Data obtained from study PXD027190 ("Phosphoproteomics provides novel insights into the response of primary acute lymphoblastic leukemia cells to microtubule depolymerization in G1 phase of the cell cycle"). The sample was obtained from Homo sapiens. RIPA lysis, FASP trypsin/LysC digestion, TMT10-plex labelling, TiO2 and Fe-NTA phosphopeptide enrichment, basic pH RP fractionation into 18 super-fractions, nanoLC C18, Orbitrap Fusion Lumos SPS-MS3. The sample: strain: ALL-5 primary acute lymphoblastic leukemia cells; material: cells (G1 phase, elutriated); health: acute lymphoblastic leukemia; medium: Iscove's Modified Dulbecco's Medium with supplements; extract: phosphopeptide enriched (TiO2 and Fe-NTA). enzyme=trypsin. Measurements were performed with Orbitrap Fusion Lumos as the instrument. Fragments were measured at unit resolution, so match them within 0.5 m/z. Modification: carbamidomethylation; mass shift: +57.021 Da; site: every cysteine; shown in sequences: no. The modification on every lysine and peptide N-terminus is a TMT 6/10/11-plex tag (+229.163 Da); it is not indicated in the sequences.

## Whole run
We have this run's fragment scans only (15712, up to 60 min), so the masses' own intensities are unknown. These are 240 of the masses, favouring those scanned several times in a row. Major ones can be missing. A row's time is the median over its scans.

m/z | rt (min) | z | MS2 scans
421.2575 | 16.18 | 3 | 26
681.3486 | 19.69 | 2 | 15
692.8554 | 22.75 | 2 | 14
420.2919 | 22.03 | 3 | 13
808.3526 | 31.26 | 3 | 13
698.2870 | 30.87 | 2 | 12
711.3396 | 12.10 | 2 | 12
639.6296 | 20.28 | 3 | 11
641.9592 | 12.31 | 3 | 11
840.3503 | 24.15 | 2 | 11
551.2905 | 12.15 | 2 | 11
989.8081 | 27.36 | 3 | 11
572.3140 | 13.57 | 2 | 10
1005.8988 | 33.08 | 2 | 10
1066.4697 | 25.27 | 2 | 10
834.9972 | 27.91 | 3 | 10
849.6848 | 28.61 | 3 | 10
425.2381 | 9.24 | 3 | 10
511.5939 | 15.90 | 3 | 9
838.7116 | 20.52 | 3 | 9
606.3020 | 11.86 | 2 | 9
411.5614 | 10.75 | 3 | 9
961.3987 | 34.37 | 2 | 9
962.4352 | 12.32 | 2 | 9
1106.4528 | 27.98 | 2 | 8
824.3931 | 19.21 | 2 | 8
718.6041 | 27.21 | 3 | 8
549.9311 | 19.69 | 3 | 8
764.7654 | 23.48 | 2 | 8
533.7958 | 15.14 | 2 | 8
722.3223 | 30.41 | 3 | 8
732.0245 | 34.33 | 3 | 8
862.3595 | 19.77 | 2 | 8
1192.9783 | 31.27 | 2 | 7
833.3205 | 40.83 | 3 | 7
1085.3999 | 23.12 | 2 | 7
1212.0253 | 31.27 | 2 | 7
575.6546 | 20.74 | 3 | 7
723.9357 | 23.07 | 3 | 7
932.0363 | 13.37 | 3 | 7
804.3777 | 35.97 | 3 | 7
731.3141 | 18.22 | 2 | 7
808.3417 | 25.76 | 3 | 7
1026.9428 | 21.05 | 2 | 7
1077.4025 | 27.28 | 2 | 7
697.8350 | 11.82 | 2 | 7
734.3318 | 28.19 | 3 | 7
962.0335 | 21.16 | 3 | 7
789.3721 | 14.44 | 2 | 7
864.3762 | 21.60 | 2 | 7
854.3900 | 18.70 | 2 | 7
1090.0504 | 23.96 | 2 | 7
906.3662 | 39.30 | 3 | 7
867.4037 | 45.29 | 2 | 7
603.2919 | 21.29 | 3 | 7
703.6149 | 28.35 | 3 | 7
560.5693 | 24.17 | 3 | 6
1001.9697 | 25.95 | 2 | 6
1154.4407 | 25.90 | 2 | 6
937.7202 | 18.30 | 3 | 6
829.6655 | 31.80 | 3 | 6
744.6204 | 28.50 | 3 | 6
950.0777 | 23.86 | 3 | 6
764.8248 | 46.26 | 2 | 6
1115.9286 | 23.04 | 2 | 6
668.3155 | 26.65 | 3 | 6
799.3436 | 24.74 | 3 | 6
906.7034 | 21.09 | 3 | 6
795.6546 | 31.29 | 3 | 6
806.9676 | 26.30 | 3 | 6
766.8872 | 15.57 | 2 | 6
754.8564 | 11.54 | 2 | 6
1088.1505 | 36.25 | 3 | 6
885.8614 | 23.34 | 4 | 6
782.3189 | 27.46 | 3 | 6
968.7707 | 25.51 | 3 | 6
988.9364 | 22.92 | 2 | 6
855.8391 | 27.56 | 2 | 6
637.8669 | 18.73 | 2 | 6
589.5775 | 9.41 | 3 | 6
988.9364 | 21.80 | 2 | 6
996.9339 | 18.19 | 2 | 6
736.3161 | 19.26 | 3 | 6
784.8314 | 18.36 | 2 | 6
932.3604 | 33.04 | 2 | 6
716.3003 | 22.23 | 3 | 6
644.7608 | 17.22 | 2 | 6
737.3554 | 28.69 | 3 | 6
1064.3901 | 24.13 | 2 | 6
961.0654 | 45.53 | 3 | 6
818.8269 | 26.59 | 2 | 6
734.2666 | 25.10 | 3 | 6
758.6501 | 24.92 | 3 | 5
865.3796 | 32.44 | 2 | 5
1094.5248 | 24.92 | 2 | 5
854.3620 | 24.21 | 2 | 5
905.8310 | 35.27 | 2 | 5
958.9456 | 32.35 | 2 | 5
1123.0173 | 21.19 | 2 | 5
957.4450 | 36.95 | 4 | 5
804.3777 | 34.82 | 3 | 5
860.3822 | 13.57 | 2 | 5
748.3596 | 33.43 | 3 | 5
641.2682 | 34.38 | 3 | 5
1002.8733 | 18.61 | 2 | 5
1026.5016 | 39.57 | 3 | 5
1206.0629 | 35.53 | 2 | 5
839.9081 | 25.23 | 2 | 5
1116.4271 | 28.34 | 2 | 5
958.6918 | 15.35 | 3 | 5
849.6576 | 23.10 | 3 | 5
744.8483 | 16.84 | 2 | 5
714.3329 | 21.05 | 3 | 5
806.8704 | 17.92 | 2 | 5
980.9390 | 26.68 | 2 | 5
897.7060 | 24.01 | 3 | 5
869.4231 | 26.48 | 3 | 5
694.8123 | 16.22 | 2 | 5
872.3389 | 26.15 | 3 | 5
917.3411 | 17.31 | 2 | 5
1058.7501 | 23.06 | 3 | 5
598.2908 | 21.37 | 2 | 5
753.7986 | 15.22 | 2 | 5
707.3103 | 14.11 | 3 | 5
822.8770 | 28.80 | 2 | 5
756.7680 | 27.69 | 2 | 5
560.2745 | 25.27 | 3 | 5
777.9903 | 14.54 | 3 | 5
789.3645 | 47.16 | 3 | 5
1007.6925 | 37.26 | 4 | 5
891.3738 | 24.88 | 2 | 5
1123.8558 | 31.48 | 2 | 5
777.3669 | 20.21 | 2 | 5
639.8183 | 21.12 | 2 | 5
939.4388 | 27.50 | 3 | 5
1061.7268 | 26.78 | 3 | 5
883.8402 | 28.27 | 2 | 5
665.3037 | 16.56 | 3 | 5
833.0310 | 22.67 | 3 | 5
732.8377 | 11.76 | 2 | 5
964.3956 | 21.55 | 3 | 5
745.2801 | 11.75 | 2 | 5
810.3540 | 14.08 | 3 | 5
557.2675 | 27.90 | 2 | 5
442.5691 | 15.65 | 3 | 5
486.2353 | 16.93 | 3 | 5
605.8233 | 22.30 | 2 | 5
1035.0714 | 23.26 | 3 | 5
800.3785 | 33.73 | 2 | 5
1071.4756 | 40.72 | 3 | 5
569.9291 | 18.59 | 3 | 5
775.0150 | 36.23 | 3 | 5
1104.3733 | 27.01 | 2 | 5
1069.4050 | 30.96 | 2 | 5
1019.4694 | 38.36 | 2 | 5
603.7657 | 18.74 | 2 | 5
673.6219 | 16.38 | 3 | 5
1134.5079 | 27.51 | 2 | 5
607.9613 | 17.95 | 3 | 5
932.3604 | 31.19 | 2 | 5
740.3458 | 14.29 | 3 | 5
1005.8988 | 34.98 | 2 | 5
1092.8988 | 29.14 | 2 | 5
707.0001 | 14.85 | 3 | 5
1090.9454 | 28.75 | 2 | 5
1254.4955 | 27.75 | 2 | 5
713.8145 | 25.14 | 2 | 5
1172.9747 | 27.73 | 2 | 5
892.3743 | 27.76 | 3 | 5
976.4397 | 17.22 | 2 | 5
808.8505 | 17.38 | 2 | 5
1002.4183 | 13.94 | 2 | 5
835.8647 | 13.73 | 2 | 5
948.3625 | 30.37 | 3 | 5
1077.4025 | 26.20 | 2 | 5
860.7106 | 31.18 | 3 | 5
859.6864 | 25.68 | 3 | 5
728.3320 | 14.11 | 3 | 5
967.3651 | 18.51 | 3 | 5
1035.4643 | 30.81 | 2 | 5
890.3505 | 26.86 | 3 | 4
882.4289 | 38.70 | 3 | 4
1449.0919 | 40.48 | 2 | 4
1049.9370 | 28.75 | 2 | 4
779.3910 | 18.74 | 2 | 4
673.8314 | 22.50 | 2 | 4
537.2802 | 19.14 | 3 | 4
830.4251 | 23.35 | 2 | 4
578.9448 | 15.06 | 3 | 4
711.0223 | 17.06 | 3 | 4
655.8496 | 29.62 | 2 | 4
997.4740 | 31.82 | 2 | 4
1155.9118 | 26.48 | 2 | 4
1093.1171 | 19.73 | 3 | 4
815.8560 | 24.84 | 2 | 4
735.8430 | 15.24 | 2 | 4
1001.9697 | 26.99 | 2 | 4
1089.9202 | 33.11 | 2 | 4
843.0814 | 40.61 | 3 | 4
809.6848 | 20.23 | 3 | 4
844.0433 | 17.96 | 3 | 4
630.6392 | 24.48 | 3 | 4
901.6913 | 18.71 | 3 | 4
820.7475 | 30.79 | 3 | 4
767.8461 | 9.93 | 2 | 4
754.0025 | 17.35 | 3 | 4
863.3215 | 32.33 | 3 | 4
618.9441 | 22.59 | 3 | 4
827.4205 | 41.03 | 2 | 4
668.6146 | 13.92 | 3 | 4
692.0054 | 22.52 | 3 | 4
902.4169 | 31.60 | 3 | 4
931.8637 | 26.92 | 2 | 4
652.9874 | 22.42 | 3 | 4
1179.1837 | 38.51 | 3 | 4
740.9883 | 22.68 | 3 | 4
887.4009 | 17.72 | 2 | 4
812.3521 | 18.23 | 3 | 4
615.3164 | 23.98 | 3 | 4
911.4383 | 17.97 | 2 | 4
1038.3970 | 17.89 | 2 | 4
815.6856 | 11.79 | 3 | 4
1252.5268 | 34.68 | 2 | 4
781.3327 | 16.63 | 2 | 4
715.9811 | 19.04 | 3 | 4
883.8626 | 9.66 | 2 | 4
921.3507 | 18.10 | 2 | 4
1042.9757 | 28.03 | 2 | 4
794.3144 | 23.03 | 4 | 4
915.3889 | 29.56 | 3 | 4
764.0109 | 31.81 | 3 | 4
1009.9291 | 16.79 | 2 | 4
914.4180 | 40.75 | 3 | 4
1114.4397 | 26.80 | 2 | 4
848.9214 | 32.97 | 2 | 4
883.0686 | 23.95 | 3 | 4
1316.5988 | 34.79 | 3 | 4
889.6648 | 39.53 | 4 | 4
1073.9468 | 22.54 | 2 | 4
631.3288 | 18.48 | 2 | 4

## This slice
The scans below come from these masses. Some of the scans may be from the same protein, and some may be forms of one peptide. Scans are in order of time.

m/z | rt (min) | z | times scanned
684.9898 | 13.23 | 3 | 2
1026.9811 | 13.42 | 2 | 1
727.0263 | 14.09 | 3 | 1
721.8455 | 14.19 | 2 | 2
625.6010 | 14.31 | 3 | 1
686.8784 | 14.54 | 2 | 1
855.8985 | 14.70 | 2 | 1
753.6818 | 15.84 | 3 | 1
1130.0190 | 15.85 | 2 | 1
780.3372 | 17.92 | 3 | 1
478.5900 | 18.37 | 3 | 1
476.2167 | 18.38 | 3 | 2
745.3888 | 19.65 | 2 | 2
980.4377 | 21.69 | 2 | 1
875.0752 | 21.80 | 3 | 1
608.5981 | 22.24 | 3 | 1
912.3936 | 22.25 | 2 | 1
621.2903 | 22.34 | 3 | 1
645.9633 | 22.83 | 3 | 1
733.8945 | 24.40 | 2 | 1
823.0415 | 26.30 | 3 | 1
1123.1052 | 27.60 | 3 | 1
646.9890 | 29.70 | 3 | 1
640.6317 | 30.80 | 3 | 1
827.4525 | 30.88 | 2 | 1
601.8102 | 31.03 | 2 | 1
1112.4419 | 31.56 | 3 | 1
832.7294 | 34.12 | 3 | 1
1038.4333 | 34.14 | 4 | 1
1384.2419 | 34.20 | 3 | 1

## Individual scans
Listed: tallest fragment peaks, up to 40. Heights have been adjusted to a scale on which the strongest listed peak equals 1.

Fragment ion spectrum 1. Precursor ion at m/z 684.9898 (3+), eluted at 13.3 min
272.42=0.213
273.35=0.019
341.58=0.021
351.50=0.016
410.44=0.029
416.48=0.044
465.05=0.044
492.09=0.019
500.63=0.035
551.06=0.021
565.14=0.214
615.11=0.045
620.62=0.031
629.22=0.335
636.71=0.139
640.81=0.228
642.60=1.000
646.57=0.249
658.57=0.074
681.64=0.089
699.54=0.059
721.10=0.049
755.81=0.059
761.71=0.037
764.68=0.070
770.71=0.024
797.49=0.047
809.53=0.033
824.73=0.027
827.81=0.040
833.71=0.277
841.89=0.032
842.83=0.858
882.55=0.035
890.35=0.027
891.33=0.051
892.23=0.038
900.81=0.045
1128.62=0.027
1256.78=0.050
Fragment assignments: 272.42 -> y2; 797.49 -> y7; 416.48 -> b2; 465.05 -> b6(2+); 500.63 -> b7(2+); 1128.62 -> b8; 565.14 -> b8(2+); 1256.78 -> b9; 629.22 -> b9(2+); 721.10 -> b11(2+); 764.68 -> b12(2+); 699.54 -> y7-H3PO4; 770.71 -> y14-H3PO4(2+); 842.83 -> b14-H3PO4(2+); 882.55 -> b14-H2O(2+); 891.33 -> b15-H3PO4(2+)
Shortlist:
#1 ADREVQAEQPSSSS(ph)PR 90%
From: RNA-binding motif protein, X-linked 2 (RBMX2, Q9Y388)

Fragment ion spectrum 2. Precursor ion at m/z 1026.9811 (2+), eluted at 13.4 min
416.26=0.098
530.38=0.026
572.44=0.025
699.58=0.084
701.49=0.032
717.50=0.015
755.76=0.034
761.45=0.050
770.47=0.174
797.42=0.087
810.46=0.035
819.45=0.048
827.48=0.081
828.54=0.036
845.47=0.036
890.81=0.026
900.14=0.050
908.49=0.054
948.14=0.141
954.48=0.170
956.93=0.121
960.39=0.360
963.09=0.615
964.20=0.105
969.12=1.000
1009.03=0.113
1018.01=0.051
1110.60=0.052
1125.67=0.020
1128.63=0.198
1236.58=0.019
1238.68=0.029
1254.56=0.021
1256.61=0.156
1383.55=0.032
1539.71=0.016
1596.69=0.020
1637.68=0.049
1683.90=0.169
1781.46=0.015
Fragment assignments: 797.42 -> y7; 1125.67 -> y10; 1637.68 -> y14; 819.45 -> y14(2+); 416.26 -> b2; 572.44 -> b3; 701.49 -> b4; 1128.63 -> b8; 1256.61 -> b9; 699.58 -> y7-H3PO4; 827.48 -> y8-H3PO4; 908.49 -> y8-NH3; 1236.58 -> y11-NH3; 1254.56 -> y12-H3PO4; 1383.55 -> y13-H3PO4; 1539.71 -> y14-H3PO4; 770.47 -> y14-H3PO4(2+); 810.46 -> y14-H2O(2+); 1110.60 -> b8-H2O; 1238.68 -> b9-H2O; 1596.69 -> b13-H2O; 1683.90 -> b14-H3PO4; 1018.01 -> parent-H2O(2+); 828.54 -> y8-H3PO4 iso1
Shortlist:
#1 ADREVQAEQPSSSS(ph)PR 35%
#2 ADREVQAEQPSS(ph)SSPR 25%
#3 ADREVQAEQPS(ph)SSSPR 20%
#4 ADREVQAEQPSSS(ph)SPR 15%
From: RNA-binding motif protein, X-linked 2 (RBMX2, Q9Y388)

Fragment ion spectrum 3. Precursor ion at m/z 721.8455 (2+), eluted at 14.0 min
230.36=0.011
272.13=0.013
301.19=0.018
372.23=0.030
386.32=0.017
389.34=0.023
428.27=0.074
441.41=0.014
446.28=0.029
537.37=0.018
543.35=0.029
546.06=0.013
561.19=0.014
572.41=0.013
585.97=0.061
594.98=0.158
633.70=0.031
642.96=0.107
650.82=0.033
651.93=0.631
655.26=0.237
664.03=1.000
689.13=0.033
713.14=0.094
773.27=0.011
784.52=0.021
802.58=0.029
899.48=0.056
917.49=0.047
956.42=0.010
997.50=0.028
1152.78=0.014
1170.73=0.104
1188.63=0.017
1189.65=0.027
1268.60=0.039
Fragment assignments: 446.28 -> y3; 301.19 -> b1; 372.23 -> b2; 572.41 -> b4; 997.50 -> b7; 1268.60 -> b9; 272.13 -> y2-H2O; 428.27 -> y3-H2O; 543.35 -> y4-H2O; 655.26 -> b5-H3PO4; 784.52 -> b6-H3PO4; 899.48 -> b7-H3PO4; 1170.73 -> b9-H3PO4; 585.97 -> b9-H3PO4(2+); 713.14 -> parent-H2O(2+)
Shortlist:
#1 AASLT(ph)EDRDR 90%
#2 AAS(ph)LTEDRDR 10%
From: Eukaryotic translation initiation factor 4 gamma 1 (EIF4G1, Q04637)

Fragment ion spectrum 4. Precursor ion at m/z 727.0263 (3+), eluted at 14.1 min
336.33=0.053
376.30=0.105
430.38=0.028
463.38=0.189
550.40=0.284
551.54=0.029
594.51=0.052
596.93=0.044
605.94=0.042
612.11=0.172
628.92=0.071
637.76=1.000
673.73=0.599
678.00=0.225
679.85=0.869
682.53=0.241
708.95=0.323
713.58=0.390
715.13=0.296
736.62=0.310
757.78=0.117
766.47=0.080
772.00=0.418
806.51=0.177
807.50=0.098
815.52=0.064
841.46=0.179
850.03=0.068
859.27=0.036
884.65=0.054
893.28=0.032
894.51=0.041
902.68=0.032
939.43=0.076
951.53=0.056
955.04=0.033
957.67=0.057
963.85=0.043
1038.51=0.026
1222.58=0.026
Fragment assignments: 376.30 -> y1; 463.38 -> y2; 550.40 -> y3; 736.62 -> y5; 807.50 -> y6; 894.51 -> y7; 951.53 -> y8; 1038.51 -> y9; 1222.58 -> y11; 612.11 -> y11(2+); 841.46 -> y15(2+); 772.00 -> b13(2+); 815.52 -> b14(2+); 902.68 -> b16(2+); 336.33 -> b4-H3PO4(2+); 939.43 -> b6-H2O; 430.38 -> b6-H3PO4(2+); 605.94 -> b9-H2O(2+); 594.51 -> b10-H3PO4(2+); 637.76 -> b11-H3PO4(2+); 678.00 -> b11-H2O(2+); 673.73 -> b12-H3PO4(2+); 713.58 -> b12-H2O(2+); 766.47 -> b14-H3PO4(2+); 806.51 -> b14-H2O(2+); 850.03 -> b15-H2O(2+); 551.54 -> y3 iso1
Shortlist:
#1 TS(ph)RDTSPSSGSAVSSSK 50%
#2 TSRDTS(ph)PSSGSAVSSSK 25%
#3 T(ph)SRDTSPSSGSAVSSSK 20%
From: Periphilin-1 (PPHLN1, Q8NEY8)

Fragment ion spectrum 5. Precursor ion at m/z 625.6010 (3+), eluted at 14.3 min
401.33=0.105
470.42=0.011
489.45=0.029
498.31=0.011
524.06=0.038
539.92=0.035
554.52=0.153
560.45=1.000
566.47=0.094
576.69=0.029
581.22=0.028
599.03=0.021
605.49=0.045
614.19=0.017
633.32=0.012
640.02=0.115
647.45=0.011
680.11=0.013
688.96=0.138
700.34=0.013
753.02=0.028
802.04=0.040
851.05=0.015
Fragment assignments: 401.33 -> y3; 489.45 -> b8(2+); 633.32 -> y5-H3PO4; 524.06 -> b9-H3PO4(2+); 605.49 -> b10-H3PO4(2+); 688.96 -> b11-H3PO4(2+); 802.04 -> b13-H3PO4(2+)
Shortlist:
#1 SGSSVSSRS(ph)YS(ph)PER 30%
#2 SGSSVS(ph)SRSYS(ph)PER 20%
#3 SGSSVSS(ph)RSYS(ph)PER 20%
#4 S(ph)GSSVSSRSYS(ph)PER 5%
#5 something unlisted 25%
From: Periphilin-1 (PPHLN1, Q8NEY8), if the peptide is right

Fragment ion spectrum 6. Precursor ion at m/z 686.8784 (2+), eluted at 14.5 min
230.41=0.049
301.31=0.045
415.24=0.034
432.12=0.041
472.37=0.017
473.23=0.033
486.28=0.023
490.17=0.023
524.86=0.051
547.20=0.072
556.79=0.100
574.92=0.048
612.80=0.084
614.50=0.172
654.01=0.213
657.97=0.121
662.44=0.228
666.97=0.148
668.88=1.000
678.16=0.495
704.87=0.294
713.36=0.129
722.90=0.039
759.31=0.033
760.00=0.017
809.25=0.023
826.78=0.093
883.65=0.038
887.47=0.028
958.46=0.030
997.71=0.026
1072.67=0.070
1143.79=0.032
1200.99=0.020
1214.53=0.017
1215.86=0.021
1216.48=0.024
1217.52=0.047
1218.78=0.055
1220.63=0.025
Fragment assignments: 490.17 -> y4; 547.20 -> y5; 759.31 -> y7; 887.47 -> y8; 958.46 -> y9; 1072.67 -> y10; 301.31 -> b1; 415.24 -> b2; 486.28 -> b3; 614.50 -> b4; 713.36 -> b5; 826.78 -> b6; 883.65 -> b7; 997.71 -> b8; 472.37 -> y4-H2O; 473.23 -> y4-NH3; 678.16 -> parent-H2O(2+)
Shortlist:
#1 ANAQVLGNNSR 99%
From: U3 small nucleolar RNA-associated protein 25 homolog (UTP25, Q68CQ4)

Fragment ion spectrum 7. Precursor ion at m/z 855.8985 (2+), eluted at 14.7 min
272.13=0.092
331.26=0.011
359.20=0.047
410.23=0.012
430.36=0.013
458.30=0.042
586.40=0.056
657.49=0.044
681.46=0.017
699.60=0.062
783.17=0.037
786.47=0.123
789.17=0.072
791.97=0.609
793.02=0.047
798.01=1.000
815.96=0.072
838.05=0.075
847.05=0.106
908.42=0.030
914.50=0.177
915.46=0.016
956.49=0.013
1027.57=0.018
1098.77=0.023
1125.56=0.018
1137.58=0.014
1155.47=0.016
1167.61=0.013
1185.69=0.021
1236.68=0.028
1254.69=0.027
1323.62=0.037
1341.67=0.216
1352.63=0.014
Compared with scan 1, the neutral mass is about 342.17 Da lighter. Shared peaks include that scan's y2. Shifted by that mass: that scan's b8 to 786.47 (b5 here), b9 to 914.50 (b6 here).
Fragment assignments: 272.13 -> y2; 359.20 -> b1; 458.30 -> b2; 586.40 -> b3; 657.49 -> b4; 786.47 -> b5; 914.50 -> b6; 1098.77 -> b8; 1185.69 -> b9; 908.42 -> y8-NH3; 956.49 -> y9-H3PO4; 1027.57 -> y10-H3PO4; 1236.68 -> y11-NH3; 1167.61 -> b9-H2O; 1341.67 -> b11-H3PO4; 331.26 -> a1; 430.36 -> a2; 847.05 -> parent-H2O(2+); 915.46 -> b6 iso1
Shortlist:
#1 EVQAEQPSSSS(ph)PR 85%
#2 EVQAEQPSSS(ph)SPR 10%
From: RNA-binding motif protein, X-linked 2 (RBMX2, Q9Y388)

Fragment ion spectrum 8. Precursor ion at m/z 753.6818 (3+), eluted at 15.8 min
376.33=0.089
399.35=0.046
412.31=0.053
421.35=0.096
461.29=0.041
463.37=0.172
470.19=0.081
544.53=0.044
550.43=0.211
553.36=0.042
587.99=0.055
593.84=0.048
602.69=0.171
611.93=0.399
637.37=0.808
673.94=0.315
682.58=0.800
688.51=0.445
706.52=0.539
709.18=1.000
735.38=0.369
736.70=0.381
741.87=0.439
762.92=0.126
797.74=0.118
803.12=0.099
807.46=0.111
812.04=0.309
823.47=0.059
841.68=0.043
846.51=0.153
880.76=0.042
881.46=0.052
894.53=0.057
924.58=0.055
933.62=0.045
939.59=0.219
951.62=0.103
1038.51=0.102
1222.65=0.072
Fragment assignments: 376.33 -> y1; 463.37 -> y2; 550.43 -> y3; 637.37 -> y4; 807.46 -> y6; 894.53 -> y7; 951.62 -> y8; 1038.51 -> y9; 1222.65 -> y11; 611.93 -> y11(2+); 881.46 -> y15(2+); 587.99 -> y15(3+); 812.04 -> b13(2+); 939.59 -> b6-H3PO4; 846.51 -> b14-H2O(2+); 470.19 -> a2 or b6-H3PO4(2+); 803.12 -> b13-H2O(2+) or y14(2+)
Shortlist:
#1 TS(ph)RDTS(ph)PSSGSAVSSSK 65%
#2 TSRDT(ph)S(ph)PSSGSAVSSSK 10%
#3 T(ph)SRDTS(ph)PSSGSAVSSSK 10%
From: Periphilin-1 (PPHLN1, Q8NEY8)

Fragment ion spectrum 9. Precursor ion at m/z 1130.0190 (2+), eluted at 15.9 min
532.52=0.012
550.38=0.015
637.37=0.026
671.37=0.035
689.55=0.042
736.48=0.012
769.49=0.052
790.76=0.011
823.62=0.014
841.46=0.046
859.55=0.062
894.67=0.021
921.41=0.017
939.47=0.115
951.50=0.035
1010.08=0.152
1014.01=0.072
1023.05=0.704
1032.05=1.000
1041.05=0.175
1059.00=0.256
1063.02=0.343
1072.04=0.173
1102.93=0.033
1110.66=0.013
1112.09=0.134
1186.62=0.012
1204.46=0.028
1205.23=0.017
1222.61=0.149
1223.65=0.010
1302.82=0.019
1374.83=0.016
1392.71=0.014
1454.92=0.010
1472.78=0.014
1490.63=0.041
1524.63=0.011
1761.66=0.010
Fragment assignments: 550.38 -> y3; 637.37 -> y4; 736.48 -> y5; 894.67 -> y7; 951.50 -> y8; 689.55 -> b4; 1472.78 -> y13-H3PO4; 671.37 -> b4-H2O; 859.55 -> b6-H3PO4; 939.47 -> b6-H2O; 1204.46 -> b8-NH3; 1524.63 -> b13-H3PO4
Shortlist:
#1 TSRDTS(ph)PS(ph)SGSAVSSSK 25%
#2 TSRDTS(ph)PSS(ph)GSAVSSSK 20%
#3 TS(ph)RDTS(ph)PSSGSAVSSSK 20%
#4 TS(ph)RDTSPS(ph)SGSAVSSSK 5%
#5 something unlisted 30%
From: Periphilin-1 (PPHLN1, Q8NEY8), if the peptide is right

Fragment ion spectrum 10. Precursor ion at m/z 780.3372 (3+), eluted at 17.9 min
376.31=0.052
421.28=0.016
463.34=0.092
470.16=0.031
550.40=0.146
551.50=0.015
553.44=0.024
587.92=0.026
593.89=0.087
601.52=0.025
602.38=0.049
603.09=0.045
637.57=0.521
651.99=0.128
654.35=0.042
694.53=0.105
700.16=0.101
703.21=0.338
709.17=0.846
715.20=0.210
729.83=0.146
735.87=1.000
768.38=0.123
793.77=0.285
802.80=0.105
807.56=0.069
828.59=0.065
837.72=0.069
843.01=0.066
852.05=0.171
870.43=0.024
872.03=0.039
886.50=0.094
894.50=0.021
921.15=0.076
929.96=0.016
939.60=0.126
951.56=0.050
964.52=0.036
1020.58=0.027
Fragment assignments: 376.31 -> y1; 463.34 -> y2; 550.40 -> y3; 637.57 -> y4; 807.56 -> y6; 894.50 -> y7; 951.56 -> y8; 651.99 -> y11(2+); 654.35 -> b3; 870.43 -> b5; 852.05 -> b13(2+); 1020.58 -> y9-H2O; 602.38 -> b8-H3PO4(2+); 886.50 -> b14-H2O(2+); 793.77 -> b12-NH3(2+) or b12-H2O(2+); 551.50 -> y3 iso1
Shortlist:
#1 TS(ph)RDTS(ph)PS(ph)SGSAVSSSK 35%
#2 T(ph)SRDTS(ph)PS(ph)SGSAVSSSK 20%
#3 TS(ph)RDTS(ph)PSS(ph)GSAVSSSK 10%
#4 TSRDT(ph)S(ph)PS(ph)SGSAVSSSK 10%
#5 something unlisted 25%
From: Periphilin-1 (PPHLN1, Q8NEY8), if the peptide is right

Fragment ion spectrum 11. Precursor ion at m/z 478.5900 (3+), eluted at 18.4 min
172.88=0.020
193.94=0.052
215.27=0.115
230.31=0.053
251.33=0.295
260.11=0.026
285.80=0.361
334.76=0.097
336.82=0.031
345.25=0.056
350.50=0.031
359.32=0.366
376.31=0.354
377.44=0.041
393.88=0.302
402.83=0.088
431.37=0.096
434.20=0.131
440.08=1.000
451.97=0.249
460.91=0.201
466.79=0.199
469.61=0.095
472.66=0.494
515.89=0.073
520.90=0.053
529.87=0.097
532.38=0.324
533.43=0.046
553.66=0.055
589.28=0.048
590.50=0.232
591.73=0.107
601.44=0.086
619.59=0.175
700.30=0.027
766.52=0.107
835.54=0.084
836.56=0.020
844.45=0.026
Fragment assignments: 376.31 -> y1; 532.38 -> y3; 619.59 -> y4; 766.52 -> y5; 193.94 -> b1(2+); 251.33 -> b2(2+); 334.76 -> b3(2+); 451.97 -> b5(2+); 529.87 -> b7(2+); 601.44 -> y4-H2O; 835.54 -> y6-H3PO4; 515.89 -> y7-H2O(2+); 285.80 -> b3-H3PO4(2+); 359.32 -> b4-H3PO4(2+); 402.83 -> b5-H3PO4(2+); 431.37 -> b6-H3PO4(2+); 520.90 -> b7-H2O(2+); 472.66 -> parent-H2O(3+); 377.44 -> y1 iso1; 533.43 -> y3 iso1; 836.56 -> y6-H3PO4 iso1
Shortlist:
#1 RDS(ph)FSGVK 99%
From: AT-rich interactive domain-containing protein 5B (ARID5B, Q14865)

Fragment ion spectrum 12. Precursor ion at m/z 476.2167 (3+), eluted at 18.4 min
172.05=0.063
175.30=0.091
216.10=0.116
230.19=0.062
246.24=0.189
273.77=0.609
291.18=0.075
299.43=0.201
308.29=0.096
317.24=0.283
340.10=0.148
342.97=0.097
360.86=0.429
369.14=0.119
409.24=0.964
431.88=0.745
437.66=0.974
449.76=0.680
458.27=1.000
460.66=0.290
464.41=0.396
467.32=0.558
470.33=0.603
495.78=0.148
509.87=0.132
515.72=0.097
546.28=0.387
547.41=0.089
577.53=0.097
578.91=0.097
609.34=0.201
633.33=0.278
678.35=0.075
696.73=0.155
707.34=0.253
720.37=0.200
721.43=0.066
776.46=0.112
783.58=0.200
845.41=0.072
Fragment assignments: 246.24 -> y2; 409.24 -> y3; 546.28 -> y4; 273.77 -> y4(2+); 633.33 -> y5; 317.24 -> y5(2+); 720.37 -> y6; 360.86 -> y6(2+); 515.72 -> y8(2+); 707.34 -> b3; 509.87 -> b6(2+); 308.29 -> y5-H2O(2+); 609.34 -> b3-H3PO4; 460.66 -> b6-H3PO4(2+); 369.14 -> a1; 470.33 -> parent-H2O(3+); 547.41 -> y4 iso1; 721.43 -> y6 iso1
Shortlist:
#1 S(ph)FYSSHYAR 99%
From: Periphilin-1 (PPHLN1, Q8NEY8)

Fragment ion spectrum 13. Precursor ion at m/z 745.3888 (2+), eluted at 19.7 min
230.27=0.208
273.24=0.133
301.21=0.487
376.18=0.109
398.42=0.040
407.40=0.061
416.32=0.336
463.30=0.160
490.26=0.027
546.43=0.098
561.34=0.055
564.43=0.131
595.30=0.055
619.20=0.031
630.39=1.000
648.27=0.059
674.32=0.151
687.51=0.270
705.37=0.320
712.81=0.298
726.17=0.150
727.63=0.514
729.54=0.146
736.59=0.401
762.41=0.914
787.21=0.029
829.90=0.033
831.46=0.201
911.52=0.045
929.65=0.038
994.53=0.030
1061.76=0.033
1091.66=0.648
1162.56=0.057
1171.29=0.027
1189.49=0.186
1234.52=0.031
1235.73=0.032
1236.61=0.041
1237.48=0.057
Fragment assignments: 376.18 -> y1; 463.30 -> y2; 564.43 -> y3; 762.41 -> y5; 1189.49 -> y8; 595.30 -> y8(2+); 301.21 -> b1; 398.42 -> b2; 561.34 -> b3; 648.27 -> y4-NH3; 831.46 -> y6-H3PO4; 911.52 -> y6-H2O; 416.32 -> y6-H3PO4(2+); 994.53 -> y7-H3PO4; 1091.66 -> y8-H3PO4; 630.39 -> b4-H3PO4; 273.24 -> a1; 546.43 -> y8-H3PO4(2+) or y3-H2O; 736.59 -> parent-H2O(2+)
Shortlist:
#1 APYS(ph)PTTSK 98%
From: Deubiquitinating protein VCPIP1 (VCPIP1, Q96JH7)

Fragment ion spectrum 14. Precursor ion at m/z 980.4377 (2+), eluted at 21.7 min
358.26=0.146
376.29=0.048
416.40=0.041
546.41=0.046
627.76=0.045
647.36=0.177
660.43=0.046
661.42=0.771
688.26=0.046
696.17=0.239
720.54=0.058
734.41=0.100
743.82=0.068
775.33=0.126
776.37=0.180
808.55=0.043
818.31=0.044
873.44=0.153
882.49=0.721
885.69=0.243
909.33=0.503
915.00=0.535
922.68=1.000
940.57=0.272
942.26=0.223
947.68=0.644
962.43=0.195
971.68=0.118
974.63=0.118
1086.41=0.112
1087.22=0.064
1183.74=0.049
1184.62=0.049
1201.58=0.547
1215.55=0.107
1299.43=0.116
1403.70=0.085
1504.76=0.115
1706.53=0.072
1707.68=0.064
Fragment assignments: 647.36 -> y5; 776.37 -> y6; 1299.43 -> y10; 358.26 -> b1; 546.41 -> b3; 661.42 -> b4; 775.33 -> b5; 1201.58 -> y10-H3PO4; 1403.70 -> y12-H3PO4; 1504.76 -> y13-H3PO4; 1086.41 -> b8-H3PO4; 1215.55 -> b9-H3PO4; 971.68 -> parent-H2O(2+); 1087.22 -> b8-H3PO4 iso1
Shortlist:
#1 QTSDNLS(ph)EECQLAR 99%
From: Aftiphilin (AFTPH, Q6ULP2)

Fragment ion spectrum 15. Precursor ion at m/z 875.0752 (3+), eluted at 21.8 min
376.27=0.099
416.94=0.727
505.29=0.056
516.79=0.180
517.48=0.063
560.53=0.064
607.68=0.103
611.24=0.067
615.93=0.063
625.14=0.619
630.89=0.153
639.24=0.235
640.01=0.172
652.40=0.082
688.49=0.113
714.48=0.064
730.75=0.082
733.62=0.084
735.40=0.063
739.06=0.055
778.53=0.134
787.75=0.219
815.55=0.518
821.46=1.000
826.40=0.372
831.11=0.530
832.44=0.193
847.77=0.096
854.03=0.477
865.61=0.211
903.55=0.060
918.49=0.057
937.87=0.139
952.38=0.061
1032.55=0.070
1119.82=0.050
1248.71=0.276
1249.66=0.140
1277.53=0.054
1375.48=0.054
Fragment assignments: 376.27 -> y1; 505.29 -> y2; 652.40 -> y3; 1375.48 -> y10; 688.49 -> y10(2+); 832.44 -> b5; 416.94 -> b5(2+); 903.55 -> b6; 1032.55 -> b7; 516.79 -> b7(2+); 560.53 -> b8(2+); 1248.71 -> b9; 625.14 -> b9(2+); 730.75 -> b11(2+); 831.11 -> b13(2+); 952.38 -> y7-H3PO4; 630.89 -> y9-H2O(2+); 1277.53 -> y10-H3PO4; 847.77 -> y14-H3PO4(2+); 815.55 -> b5-NH3; 615.93 -> b9-H2O(2+); 937.87 -> b16-H3PO4(2+); 778.53 -> y5-H3PO4 or b12-H2O(2+); 865.61 -> b14-H2O(2+) or y6-H3PO4; 1249.66 -> b9 iso1
Shortlist:
#1 RIAFDAESEPNNSSGS(ph)M(ox)EK 70%
#2 RIAFDAESEPNNSS(ph)GSM(ox)EK 20%
#3 RIAFDAESEPNNS(ph)SGSM(ox)EK 5%
From: Engulfment and cell motility protein 1 (ELMO1, Q92556)

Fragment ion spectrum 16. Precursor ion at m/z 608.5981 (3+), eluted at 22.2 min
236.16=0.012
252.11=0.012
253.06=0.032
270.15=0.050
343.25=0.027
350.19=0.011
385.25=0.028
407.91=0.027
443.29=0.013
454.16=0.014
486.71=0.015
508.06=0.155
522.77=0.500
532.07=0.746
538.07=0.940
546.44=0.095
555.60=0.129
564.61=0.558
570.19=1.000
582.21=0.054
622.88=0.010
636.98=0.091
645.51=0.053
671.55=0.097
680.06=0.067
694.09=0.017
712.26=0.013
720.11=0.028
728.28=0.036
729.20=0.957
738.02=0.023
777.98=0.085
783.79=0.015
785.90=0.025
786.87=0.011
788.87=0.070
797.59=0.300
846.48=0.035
Fragment assignments: 270.15 -> y2; 385.25 -> y3; 570.19 -> y9(2+); 343.25 -> b3(2+); 407.91 -> b4(2+); 508.06 -> b6(2+); 636.98 -> b8(2+); 777.98 -> b10(2+); 846.48 -> b11(2+); 564.61 -> b11(3+); 253.06 -> y2-NH3; 454.16 -> y4-H3PO4; 712.26 -> y6-H3PO4; 671.55 -> b9-H3PO4(2+); 729.20 -> b10-H3PO4(2+); 797.59 -> b11-H3PO4(2+); 532.07 -> b11-H3PO4(3+)
Shortlist:
#1 WLREAEEES(ph)DHN 99%
From: Eukaryotic translation initiation factor 4 gamma 1 (EIF4G1, Q04637)

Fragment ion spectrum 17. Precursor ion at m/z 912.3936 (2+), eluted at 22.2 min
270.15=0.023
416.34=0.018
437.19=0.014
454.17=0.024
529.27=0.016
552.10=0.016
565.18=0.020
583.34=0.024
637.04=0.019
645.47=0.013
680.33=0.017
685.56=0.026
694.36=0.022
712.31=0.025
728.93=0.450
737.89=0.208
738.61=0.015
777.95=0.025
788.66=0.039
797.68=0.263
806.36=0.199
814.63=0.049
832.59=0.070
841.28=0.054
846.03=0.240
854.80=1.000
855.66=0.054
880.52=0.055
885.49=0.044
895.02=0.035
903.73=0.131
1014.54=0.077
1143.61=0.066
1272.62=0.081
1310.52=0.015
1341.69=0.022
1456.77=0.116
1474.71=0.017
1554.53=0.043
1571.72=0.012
Fragment assignments: 270.15 -> y2; 552.10 -> y4; 685.56 -> b3; 814.63 -> b4; 885.49 -> b5; 1014.54 -> b6; 1143.61 -> b7; 1272.62 -> b8; 1554.53 -> b10; 777.95 -> b10(2+); 454.17 -> y4-H3PO4; 583.34 -> y5-H3PO4; 712.31 -> y6-H3PO4; 841.28 -> y7-H3PO4; 1310.52 -> y11-H3PO4; 1341.69 -> b9-H3PO4; 1456.77 -> b10-H3PO4; 728.93 -> b10-H3PO4(2+); 797.68 -> b11-H3PO4(2+); 903.73 -> parent-H2O(2+)
Shortlist:
#1 WLREAEEES(ph)DHN 99%
From: Eukaryotic translation initiation factor 4 gamma 1 (EIF4G1, Q04637)

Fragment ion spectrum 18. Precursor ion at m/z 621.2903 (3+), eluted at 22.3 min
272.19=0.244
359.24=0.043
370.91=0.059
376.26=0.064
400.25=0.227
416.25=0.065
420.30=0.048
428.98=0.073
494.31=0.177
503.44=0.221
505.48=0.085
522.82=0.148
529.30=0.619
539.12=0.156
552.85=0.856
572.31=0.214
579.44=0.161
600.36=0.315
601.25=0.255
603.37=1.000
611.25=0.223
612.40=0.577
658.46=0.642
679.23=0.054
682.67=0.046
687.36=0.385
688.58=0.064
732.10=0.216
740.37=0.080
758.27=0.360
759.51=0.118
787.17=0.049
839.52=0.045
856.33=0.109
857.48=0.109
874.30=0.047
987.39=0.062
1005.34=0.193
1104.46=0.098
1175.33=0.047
Fragment assignments: 272.19 -> y2; 400.25 -> y3; 529.30 -> y4; 600.36 -> y5; 687.36 -> y6; 758.27 -> y7; 857.48 -> y8; 874.30 -> b6; 1005.34 -> b7; 503.44 -> b7(2+); 1104.46 -> b8; 552.85 -> b8(2+); 732.10 -> b12(2+); 740.37 -> y7-H2O; 370.91 -> y7-H2O(2+); 839.52 -> y8-H2O; 420.30 -> y8-H2O(2+); 856.33 -> b6-H2O; 987.39 -> b7-H2O; 494.31 -> b7-H2O(2+); 539.12 -> b9-H3PO4(2+); 579.44 -> b9-H2O(2+); 658.46 -> b11-H2O(2+)
Shortlist:
#1 TS(ph)TTSSMVASAEQPR 30%
#2 TST(ph)TSSMVASAEQPR 25%
#3 TSTTS(ph)SMVASAEQPR 20%
#4 TSTT(ph)SSMVASAEQPR 15%
From: Protein phosphatase inhibitor 2 (PPP1R2, P41236) (or a close relative)

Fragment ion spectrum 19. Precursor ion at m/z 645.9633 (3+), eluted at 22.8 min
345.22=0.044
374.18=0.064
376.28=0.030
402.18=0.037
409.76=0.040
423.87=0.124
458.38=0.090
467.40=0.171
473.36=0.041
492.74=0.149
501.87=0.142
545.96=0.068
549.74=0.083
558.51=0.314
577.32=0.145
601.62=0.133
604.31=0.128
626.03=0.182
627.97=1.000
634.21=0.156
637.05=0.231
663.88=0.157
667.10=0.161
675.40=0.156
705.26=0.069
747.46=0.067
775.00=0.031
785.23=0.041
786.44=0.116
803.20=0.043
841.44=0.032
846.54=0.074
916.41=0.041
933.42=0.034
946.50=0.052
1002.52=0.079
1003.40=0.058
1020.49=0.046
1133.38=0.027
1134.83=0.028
Fragment assignments: 604.31 -> y4; 675.40 -> y5; 803.20 -> y6; 402.18 -> y6(2+); 916.41 -> y7; 545.96 -> y9(2+); 747.46 -> b4; 846.54 -> b5; 423.87 -> b5(2+); 933.42 -> b6; 467.40 -> b6(2+); 1020.49 -> b7; 667.10 -> b10(2+); 577.32 -> y5-H3PO4; 705.26 -> y6-H3PO4; 786.44 -> y6-NH3; 409.76 -> y7-H3PO4(2+); 1002.52 -> b7-H2O; 501.87 -> b7-H2O(2+); 558.51 -> b8-H2O(2+); 775.00 -> b12-H3PO4(2+)
Shortlist:
#1 LQEM(ox)VSSIQAS(ph)M(ox)DR 99%
From: Deubiquitinating protein VCPIP1 (VCPIP1, Q96JH7)

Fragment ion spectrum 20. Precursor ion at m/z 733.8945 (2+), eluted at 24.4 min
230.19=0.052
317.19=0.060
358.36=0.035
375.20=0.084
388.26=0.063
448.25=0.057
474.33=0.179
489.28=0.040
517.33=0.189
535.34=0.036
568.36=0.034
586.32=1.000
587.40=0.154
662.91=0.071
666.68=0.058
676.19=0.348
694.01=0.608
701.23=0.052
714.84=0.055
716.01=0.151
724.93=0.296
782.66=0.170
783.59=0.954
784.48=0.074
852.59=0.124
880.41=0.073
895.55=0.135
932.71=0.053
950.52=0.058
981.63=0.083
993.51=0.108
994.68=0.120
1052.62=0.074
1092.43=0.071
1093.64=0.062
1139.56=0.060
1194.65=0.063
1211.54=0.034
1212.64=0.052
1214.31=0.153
Fragment assignments: 375.20 -> y3; 474.33 -> y4; 587.40 -> y5; 783.59 -> y7; 950.52 -> y8; 317.19 -> b1; 388.26 -> b2; 517.33 -> b3; 880.41 -> b6; 993.51 -> b7; 1092.43 -> b8; 358.36 -> y3-NH3; 852.59 -> y8-H3PO4; 981.63 -> y9-H3PO4; 1052.62 -> y10-H3PO4; 586.32 -> b4-H3PO4; 895.55 -> b7-H3PO4; 994.68 -> b8-H3PO4; 1093.64 -> b9-H3PO4; 1194.65 -> b10-H3PO4; 489.28 -> a3; 724.93 -> parent-H2O(2+); 784.48 -> y7 iso1
Shortlist:
#1 SAES(ph)PVLVVTR 99%
From: Zinc finger protein 407 (ZNF407, Q9C0G0)

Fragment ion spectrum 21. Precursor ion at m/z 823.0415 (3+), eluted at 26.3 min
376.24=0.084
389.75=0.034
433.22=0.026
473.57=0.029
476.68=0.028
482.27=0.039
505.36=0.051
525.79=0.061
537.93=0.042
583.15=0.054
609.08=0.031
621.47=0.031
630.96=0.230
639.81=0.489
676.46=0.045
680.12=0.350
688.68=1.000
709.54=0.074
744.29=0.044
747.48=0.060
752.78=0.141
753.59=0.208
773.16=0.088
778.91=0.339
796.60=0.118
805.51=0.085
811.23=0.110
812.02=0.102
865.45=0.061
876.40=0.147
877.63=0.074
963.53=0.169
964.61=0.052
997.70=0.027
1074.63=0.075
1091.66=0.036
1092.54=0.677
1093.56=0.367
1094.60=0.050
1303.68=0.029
Fragment assignments: 376.24 -> y1; 505.36 -> y2; 525.79 -> y7(2+); 639.81 -> y9(2+); 688.68 -> y10(2+); 676.46 -> b4; 876.40 -> b6; 1092.54 -> b8; 1303.68 -> b10; 709.54 -> b11(2+); 865.45 -> y6-H3PO4; 433.22 -> y6-H3PO4(2+); 476.68 -> y7-H3PO4(2+); 630.96 -> y9-H2O(2+); 1074.63 -> b8-H2O; 997.70 -> b17-H3PO4(2+); 752.78 -> y11(2+) or b12(2+); 796.60 -> y12(2+) or y5; 963.53 -> y6 or b7; 1093.56 -> b8 iso1
Shortlist:
#1 IAFDAESEPNNSS(ph)GSM(ox)EK 50%
#2 IAFDAESEPNNS(ph)SGSM(ox)EK 25%
#3 IAFDAESEPNNSSGS(ph)M(ox)EK 20%
From: Engulfment and cell motility protein 1 (ELMO1, Q92556)

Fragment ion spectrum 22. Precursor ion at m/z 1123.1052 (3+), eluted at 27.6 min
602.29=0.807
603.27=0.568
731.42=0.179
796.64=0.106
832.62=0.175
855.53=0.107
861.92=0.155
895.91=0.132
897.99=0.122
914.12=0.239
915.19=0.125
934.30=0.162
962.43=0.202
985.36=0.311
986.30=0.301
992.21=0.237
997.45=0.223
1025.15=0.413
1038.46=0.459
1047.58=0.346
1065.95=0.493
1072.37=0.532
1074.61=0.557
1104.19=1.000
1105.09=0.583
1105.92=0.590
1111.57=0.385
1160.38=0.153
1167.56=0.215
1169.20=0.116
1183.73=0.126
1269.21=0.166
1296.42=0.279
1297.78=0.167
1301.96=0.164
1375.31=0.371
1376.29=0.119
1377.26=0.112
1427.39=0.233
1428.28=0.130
Fragment assignments: 602.29 -> y5; 731.42 -> y6; 832.62 -> y7; 1047.58 -> y9; 861.92 -> y15(2+); 796.64 -> b5; 1038.46 -> b7; 1167.56 -> b8; 1296.42 -> b9; 895.91 -> b14-H3PO4(2+); 1169.20 -> b19-H3PO4(2+)
Shortlist:
#1 GNS(ph)VEELEEM(ox)DSQDAEMTNTTEPM(ox)DHS 75%
#2 GNS(ph)VEELEEMDSQDAEM(ox)TNTTEPM(ox)DHS 15%
From: Deubiquitinating protein VCPIP1 (VCPIP1, Q96JH7)

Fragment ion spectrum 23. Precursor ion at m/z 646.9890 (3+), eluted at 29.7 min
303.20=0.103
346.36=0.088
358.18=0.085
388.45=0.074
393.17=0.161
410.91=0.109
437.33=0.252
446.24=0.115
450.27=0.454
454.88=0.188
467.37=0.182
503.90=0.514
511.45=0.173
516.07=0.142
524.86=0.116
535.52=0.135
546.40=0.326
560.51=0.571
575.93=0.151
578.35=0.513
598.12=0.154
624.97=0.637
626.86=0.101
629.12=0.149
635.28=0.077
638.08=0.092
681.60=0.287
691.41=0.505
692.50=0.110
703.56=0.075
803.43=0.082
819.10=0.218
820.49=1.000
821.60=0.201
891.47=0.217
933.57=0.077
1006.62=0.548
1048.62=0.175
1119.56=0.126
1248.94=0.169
Fragment assignments: 891.47 -> y8; 446.24 -> y8(2+); 1248.94 -> y9; 624.97 -> y9(2+); 681.60 -> y10(2+); 454.88 -> y10(3+); 578.35 -> b2; 691.41 -> b3; 1048.62 -> b4; 437.33 -> y8-H2O(2+); 692.50 -> b3 iso1
Shortlist:
#1 S(ph)T(ph)IKPSQM(ox)SVAR 40%
#2 something unlisted 60%
From: PAN2-PAN3 deadenylation complex catalytic subunit PAN2 (PAN2, Q504Q3), if the peptide is right

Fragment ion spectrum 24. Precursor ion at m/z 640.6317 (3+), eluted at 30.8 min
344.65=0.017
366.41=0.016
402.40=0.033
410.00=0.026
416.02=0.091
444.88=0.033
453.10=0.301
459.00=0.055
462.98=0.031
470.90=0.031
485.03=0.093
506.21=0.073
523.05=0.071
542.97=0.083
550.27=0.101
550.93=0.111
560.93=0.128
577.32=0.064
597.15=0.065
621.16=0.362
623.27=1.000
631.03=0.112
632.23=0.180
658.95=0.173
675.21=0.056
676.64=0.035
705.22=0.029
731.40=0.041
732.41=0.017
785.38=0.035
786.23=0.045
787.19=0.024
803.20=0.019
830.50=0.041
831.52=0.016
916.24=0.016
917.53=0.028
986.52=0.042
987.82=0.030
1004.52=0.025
Compared with scan 19, this peptide measures about 15.99 Da lighter. Shared peaks include scan 19's y5. Moved by the same mass, divided by the ion's charge: that scan's b4 to 731.40, b5 to 830.50, b5(2+) to 416.02, b6 to 917.53, b7 to 1004.52.
Fragment assignments: 675.21 -> y5; 731.40 -> b4; 830.50 -> b5; 416.02 -> b5(2+); 917.53 -> b6; 1004.52 -> b7; 623.27 -> b9(2+); 658.95 -> b10(2+); 506.21 -> y4-H3PO4; 577.32 -> y5-H3PO4; 705.22 -> y6-H3PO4; 785.38 -> y6-H2O; 786.23 -> y6-NH3; 410.00 -> y7-H3PO4(2+); 550.27 -> b8-H2O(2+); 453.10 -> y8-H3PO4(2+) or b2-H2O; 732.41 -> b4 iso1; 787.19 -> y6-NH3 iso1; 831.52 -> b5 iso1
Shortlist:
#1 LQEMVSSIQAS(ph)M(ox)DR 99%
From: Deubiquitinating protein VCPIP1 (VCPIP1, Q96JH7)

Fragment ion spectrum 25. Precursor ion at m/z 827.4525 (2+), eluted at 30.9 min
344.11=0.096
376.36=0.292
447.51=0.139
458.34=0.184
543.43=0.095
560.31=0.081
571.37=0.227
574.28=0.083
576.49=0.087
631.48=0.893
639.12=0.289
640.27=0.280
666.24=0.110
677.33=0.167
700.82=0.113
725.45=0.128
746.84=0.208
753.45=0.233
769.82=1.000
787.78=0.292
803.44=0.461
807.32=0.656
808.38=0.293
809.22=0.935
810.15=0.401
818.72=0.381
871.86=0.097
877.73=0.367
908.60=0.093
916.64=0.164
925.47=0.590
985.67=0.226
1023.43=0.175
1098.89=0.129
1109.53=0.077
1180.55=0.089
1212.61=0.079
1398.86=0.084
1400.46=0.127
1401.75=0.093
Fragment assignments: 376.36 -> y1; 447.51 -> y2; 560.31 -> y3; 631.48 -> y4; 803.44 -> y6; 916.64 -> y7; 458.34 -> b2; 571.37 -> b3; 908.60 -> b6; 1023.43 -> b7; 985.67 -> y8-H3PO4; 1212.61 -> y10-H3PO4; 753.45 -> b5-H3PO4; 925.47 -> b7-H3PO4; 1109.53 -> b9-H3PO4; 543.43 -> a3 or y3-NH3; 818.72 -> parent-H2O(2+)
Shortlist:
#1 NNLS(ph)LGDALAK 99%
From: Patatin-like phospholipase domain-containing protein 2 (PNPLA2, Q96AD5)

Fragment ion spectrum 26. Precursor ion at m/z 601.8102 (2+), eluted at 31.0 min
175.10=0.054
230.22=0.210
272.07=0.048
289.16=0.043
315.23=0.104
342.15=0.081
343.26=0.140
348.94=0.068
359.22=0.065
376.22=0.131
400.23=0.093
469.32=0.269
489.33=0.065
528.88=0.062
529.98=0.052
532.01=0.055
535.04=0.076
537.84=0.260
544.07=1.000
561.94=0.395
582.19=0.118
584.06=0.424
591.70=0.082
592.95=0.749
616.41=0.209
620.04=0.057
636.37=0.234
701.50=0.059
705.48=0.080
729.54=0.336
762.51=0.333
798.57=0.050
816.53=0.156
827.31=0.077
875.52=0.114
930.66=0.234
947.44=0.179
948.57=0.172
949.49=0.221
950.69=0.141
Fragment assignments: 175.10 -> y1; 289.16 -> y2; 376.22 -> y3; 489.33 -> y4; 636.37 -> y5; 343.26 -> b1; 400.23 -> b2; 827.31 -> b5; 272.07 -> y2-NH3; 359.22 -> y3-NH3; 705.48 -> y6-H3PO4; 762.51 -> y7-H3PO4; 469.32 -> b3-H3PO4; 616.41 -> b4-H3PO4; 729.54 -> b5-H3PO4; 816.53 -> b6-H3PO4; 930.66 -> b7-H3PO4; 315.23 -> a1; 592.95 -> parent-H2O(2+)
Shortlist:
#1 IGS(ph)FLSNR 99%
From: Centrosomal protein 43 (CEP43, O95684)

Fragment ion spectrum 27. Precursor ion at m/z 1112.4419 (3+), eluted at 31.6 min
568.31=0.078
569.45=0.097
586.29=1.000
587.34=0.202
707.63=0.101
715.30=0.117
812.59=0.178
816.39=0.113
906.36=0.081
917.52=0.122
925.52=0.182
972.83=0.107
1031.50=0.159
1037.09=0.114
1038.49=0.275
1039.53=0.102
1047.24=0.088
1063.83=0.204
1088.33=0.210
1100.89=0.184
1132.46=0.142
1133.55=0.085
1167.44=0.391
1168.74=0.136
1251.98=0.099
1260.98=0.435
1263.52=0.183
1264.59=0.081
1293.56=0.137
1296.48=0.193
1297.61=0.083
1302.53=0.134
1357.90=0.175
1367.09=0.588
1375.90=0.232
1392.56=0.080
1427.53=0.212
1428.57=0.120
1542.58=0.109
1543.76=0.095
Fragment assignments: 586.29 -> y5; 715.30 -> y6; 816.39 -> y7; 917.52 -> y8; 1031.50 -> y9; 1132.46 -> y10; 1263.52 -> y11; 1392.56 -> y12; 925.52 -> b6; 1038.49 -> b7; 1167.44 -> b8; 1296.48 -> b9; 1427.53 -> b10; 1542.58 -> b11; 972.83 -> b15(2+); 1037.09 -> b16(2+); 1260.98 -> b20(2+); 569.45 -> b4-H3PO4; 587.34 -> y5 iso1; 1039.53 -> b7 iso1; 1133.55 -> y10 iso1; 1264.59 -> y11 iso1; 1297.61 -> b9 iso1; 1428.57 -> b10 iso1; 1543.76 -> b11 iso1
Shortlist:
#1 GNS(ph)VEELEEMDSQDAEMTNTTEPMDHS 99%
From: Deubiquitinating protein VCPIP1 (VCPIP1, Q96JH7)

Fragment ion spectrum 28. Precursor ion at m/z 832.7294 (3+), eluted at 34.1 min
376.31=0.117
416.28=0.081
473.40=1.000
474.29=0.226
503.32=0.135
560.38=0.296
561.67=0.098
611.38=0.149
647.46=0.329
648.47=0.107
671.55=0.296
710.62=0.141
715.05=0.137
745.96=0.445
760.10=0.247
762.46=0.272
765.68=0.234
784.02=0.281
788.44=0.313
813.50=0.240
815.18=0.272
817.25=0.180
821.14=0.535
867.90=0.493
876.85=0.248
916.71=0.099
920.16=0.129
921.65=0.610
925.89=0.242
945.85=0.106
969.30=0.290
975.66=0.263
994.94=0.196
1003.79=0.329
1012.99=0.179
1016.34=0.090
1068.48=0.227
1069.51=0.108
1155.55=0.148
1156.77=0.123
Fragment assignments: 376.31 -> y1; 473.40 -> y2; 560.38 -> y3; 647.46 -> y4; 762.46 -> y5; 715.05 -> y11(2+); 788.44 -> y12(2+); 416.28 -> b1; 503.32 -> b2; 921.65 -> b6; 1068.48 -> b7; 1155.55 -> b8; 867.90 -> b13(2+); 969.30 -> b15(2+); 920.16 -> b15-H3PO4(2+); 1003.79 -> b16-H2O(2+); 671.55 -> y10(2+) or b4; 474.29 -> y2 iso1; 648.47 -> y4 iso1; 1069.51 -> b7 iso1
Shortlist:
#1 WSPAYSFSSDS(ph)PLDSSPK 80%
#2 WSPAYSFSS(ph)DSPLDSSPK 15%
From: Diacylglycerol lipase-beta (DAGLB, Q8NCG7)

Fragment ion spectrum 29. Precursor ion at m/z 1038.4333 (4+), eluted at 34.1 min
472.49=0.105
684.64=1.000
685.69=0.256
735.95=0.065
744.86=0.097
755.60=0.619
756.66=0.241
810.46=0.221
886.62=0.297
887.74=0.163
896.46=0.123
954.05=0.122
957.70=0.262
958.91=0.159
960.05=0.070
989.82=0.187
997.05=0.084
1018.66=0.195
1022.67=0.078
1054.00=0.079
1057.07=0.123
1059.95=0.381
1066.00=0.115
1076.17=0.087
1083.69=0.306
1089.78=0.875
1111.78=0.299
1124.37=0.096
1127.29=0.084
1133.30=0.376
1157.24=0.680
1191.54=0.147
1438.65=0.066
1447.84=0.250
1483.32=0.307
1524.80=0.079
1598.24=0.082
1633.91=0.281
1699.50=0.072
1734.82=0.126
Fragment assignments: 472.49 -> y4; 684.64 -> y6; 755.60 -> y7; 886.62 -> y8; 957.70 -> y9; 1083.69 -> y20(2+); 685.69 -> y6 iso1; 756.66 -> y7 iso1; 887.74 -> y8 iso1
Shortlist:
#1 IDEPST(ph)PYHSMMGDDEDACSDTEATEAMAPDILAR 35%
#2 IDEPS(ph)TPYHSMMGDDEDACSDTEATEAMAPDILAR 25%
#3 IDEPSTPYHS(ph)MMGDDEDACSDTEATEAMAPDILAR 10%
#4 IDEPSTPY(ph)HSMMGDDEDACSDTEATEAMAPDILAR 10%
#5 something unlisted 20%
From: Protein phosphatase inhibitor 2 (PPP1R2, P41236), if the peptide is right

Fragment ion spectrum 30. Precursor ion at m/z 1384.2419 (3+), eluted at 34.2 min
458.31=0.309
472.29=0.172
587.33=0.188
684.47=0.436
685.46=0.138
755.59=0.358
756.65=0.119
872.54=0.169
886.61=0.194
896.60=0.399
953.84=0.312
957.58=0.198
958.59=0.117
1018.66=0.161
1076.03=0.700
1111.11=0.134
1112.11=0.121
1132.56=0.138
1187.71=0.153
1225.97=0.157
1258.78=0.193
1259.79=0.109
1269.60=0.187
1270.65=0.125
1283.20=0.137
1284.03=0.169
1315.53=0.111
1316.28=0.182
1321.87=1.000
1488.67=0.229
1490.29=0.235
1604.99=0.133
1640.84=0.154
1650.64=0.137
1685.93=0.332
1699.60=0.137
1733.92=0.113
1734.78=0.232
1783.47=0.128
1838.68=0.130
Fragment assignments: 472.29 -> y4; 755.59 -> y7; 886.61 -> y8; 957.58 -> y9; 1187.71 -> y11; 1258.78 -> y12; 1488.67 -> y14; 458.31 -> b2; 872.54 -> b6; 1132.56 -> b8; 1269.60 -> b9; 953.84 -> b15(2+); 1111.11 -> b18(2+); 1283.20 -> b21-H3PO4(2+); 587.33 -> y5 or b3; 684.47 -> y6 or b4; 1225.97 -> b20-H3PO4(2+) or y33-H2O(3+); 1733.92 -> b30-H3PO4(2+) or y32-H3PO4(2+); 756.65 -> y7 iso1; 958.59 -> y9 iso1; 1259.79 -> y12 iso1; 1270.65 -> b9 iso1
Shortlist:
#1 IDEPSTPYHSMMGDDEDACS(ph)DTEATEAMAPDILAR 50%
#2 IDEPSTPYHS(ph)MMGDDEDACSDTEATEAMAPDILAR 45%
From: Protein phosphatase inhibitor 2 (PPP1R2, P41236)

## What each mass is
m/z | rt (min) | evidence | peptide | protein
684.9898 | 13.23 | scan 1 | ADREVQAEQPSSSS(ph)PR | RBMX2
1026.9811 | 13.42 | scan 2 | ADREVQAEQPSSSS(ph)PR (site uncertain) | RBMX2
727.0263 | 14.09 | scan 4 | TS(ph)RDTSPSSGSAVSSSK (site uncertain) | PPHLN1
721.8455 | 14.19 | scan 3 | AASLT(ph)EDRDR (site uncertain) | EIF4G1
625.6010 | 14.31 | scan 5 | SGSSVSSRS(ph)YS(ph)PER (only a guess) | PPHLN1, if the peptide is right
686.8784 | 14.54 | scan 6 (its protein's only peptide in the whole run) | ANAQVLGNNSR | UTP25 (rests on one peptide)
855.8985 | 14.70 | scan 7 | EVQAEQPSSSS(ph)PR (site uncertain) | RBMX2
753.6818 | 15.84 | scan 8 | TS(ph)RDTS(ph)PSSGSAVSSSK (site uncertain) | PPHLN1
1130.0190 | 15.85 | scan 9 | TSRDTS(ph)PS(ph)SGSAVSSSK (only a guess) | PPHLN1, if the peptide is right
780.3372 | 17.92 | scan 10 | TS(ph)RDTS(ph)PS(ph)SGSAVSSSK (only a guess) | PPHLN1, if the peptide is right
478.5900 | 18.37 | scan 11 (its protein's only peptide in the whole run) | RDS(ph)FSGVK | ARID5B (rests on one peptide)
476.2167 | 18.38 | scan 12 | S(ph)FYSSHYAR | PPHLN1
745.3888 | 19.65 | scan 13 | APYS(ph)PTTSK | VCPIP1
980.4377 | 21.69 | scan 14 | QTSDNLS(ph)EECQLAR | AFTPH
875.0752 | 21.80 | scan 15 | RIAFDAESEPNNSSGS(ph)M(ox)EK (site uncertain) | ELMO1
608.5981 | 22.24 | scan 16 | WLREAEEES(ph)DHN | EIF4G1
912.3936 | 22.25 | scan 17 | WLREAEEES(ph)DHN | EIF4G1
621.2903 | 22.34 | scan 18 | TS(ph)TTSSMVASAEQPR (site uncertain) | PPP1R2 (or a close relative)
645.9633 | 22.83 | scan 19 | LQEM(ox)VSSIQAS(ph)M(ox)DR | VCPIP1
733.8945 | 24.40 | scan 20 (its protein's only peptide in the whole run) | SAES(ph)PVLVVTR | ZNF407 (rests on one peptide)
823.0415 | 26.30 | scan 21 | IAFDAESEPNNSS(ph)GSM(ox)EK (site uncertain) | ELMO1
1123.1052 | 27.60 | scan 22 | GNS(ph)VEELEEM(ox)DSQDAEMTNTTEPM(ox)DHS (site uncertain) | VCPIP1
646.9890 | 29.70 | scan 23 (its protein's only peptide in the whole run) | S(ph)T(ph)IKPSQM(ox)SVAR (only a guess) | PAN2, if the peptide is right (rests on one peptide)
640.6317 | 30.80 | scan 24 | LQEMVSSIQAS(ph)M(ox)DR | VCPIP1
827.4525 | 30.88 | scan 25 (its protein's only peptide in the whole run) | NNLS(ph)LGDALAK | PNPLA2 (rests on one peptide)
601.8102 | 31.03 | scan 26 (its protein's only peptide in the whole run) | IGS(ph)FLSNR | CEP43 (rests on one peptide)
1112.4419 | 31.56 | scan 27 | GNS(ph)VEELEEMDSQDAEMTNTTEPMDHS | VCPIP1
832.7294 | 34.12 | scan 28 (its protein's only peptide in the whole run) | WSPAYSFSSDS(ph)PLDSSPK (site uncertain) | DAGLB (rests on one peptide)
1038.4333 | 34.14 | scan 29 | IDEPST(ph)PYHSMMGDDEDACSDTEATEAMAPDILAR (only a guess) | PPP1R2, if the peptide is right
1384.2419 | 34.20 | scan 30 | IDEPSTPYHSMMGDDEDACS(ph)DTEATEAMAPDILAR (site uncertain) | PPP1R2

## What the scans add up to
- Scans 1, 2 and 7: 2 peptides of RNA-binding motif protein, X-linked 2 (RBMX2, Q9Y388). These scans cover residues 175-190 of its 322 residues.
- Scans 3, 16 and 17: 2 peptides of Eukaryotic translation initiation factor 4 gamma 1 (EIF4G1, Q04637). These scans cover residues 1207-1216 and 1588-1599 of its 1599 residues.
- Scans 4, 8 and 12: 2 peptides of Periphilin-1 (PPHLN1, Q8NEY8). These scans cover residues 110-118 and 200-216 of its 458 residues. Scans 5, 9 and 10 may belong here too.
- Scans 13, 19, 22, 24 and 27: 3 peptides of Deubiquitinating protein VCPIP1 (VCPIP1, Q96JH7). These scans cover residues 765-773, 1109-1122 and 1196-1222 of its 1222 residues.
- Scans 15 and 21: 2 peptides of Engulfment and cell motility protein 1 (ELMO1, Q92556). These scans cover residues 329-347 of its 727 residues.
- Scans 18 and 30: 2 peptides of Protein phosphatase inhibitor 2 (PPP1R2, P41236). These scans cover residues 19-33 and 68-102 of its 205 residues. 1 of the peptides could also come from a close relative. Scan 29 may belong here too.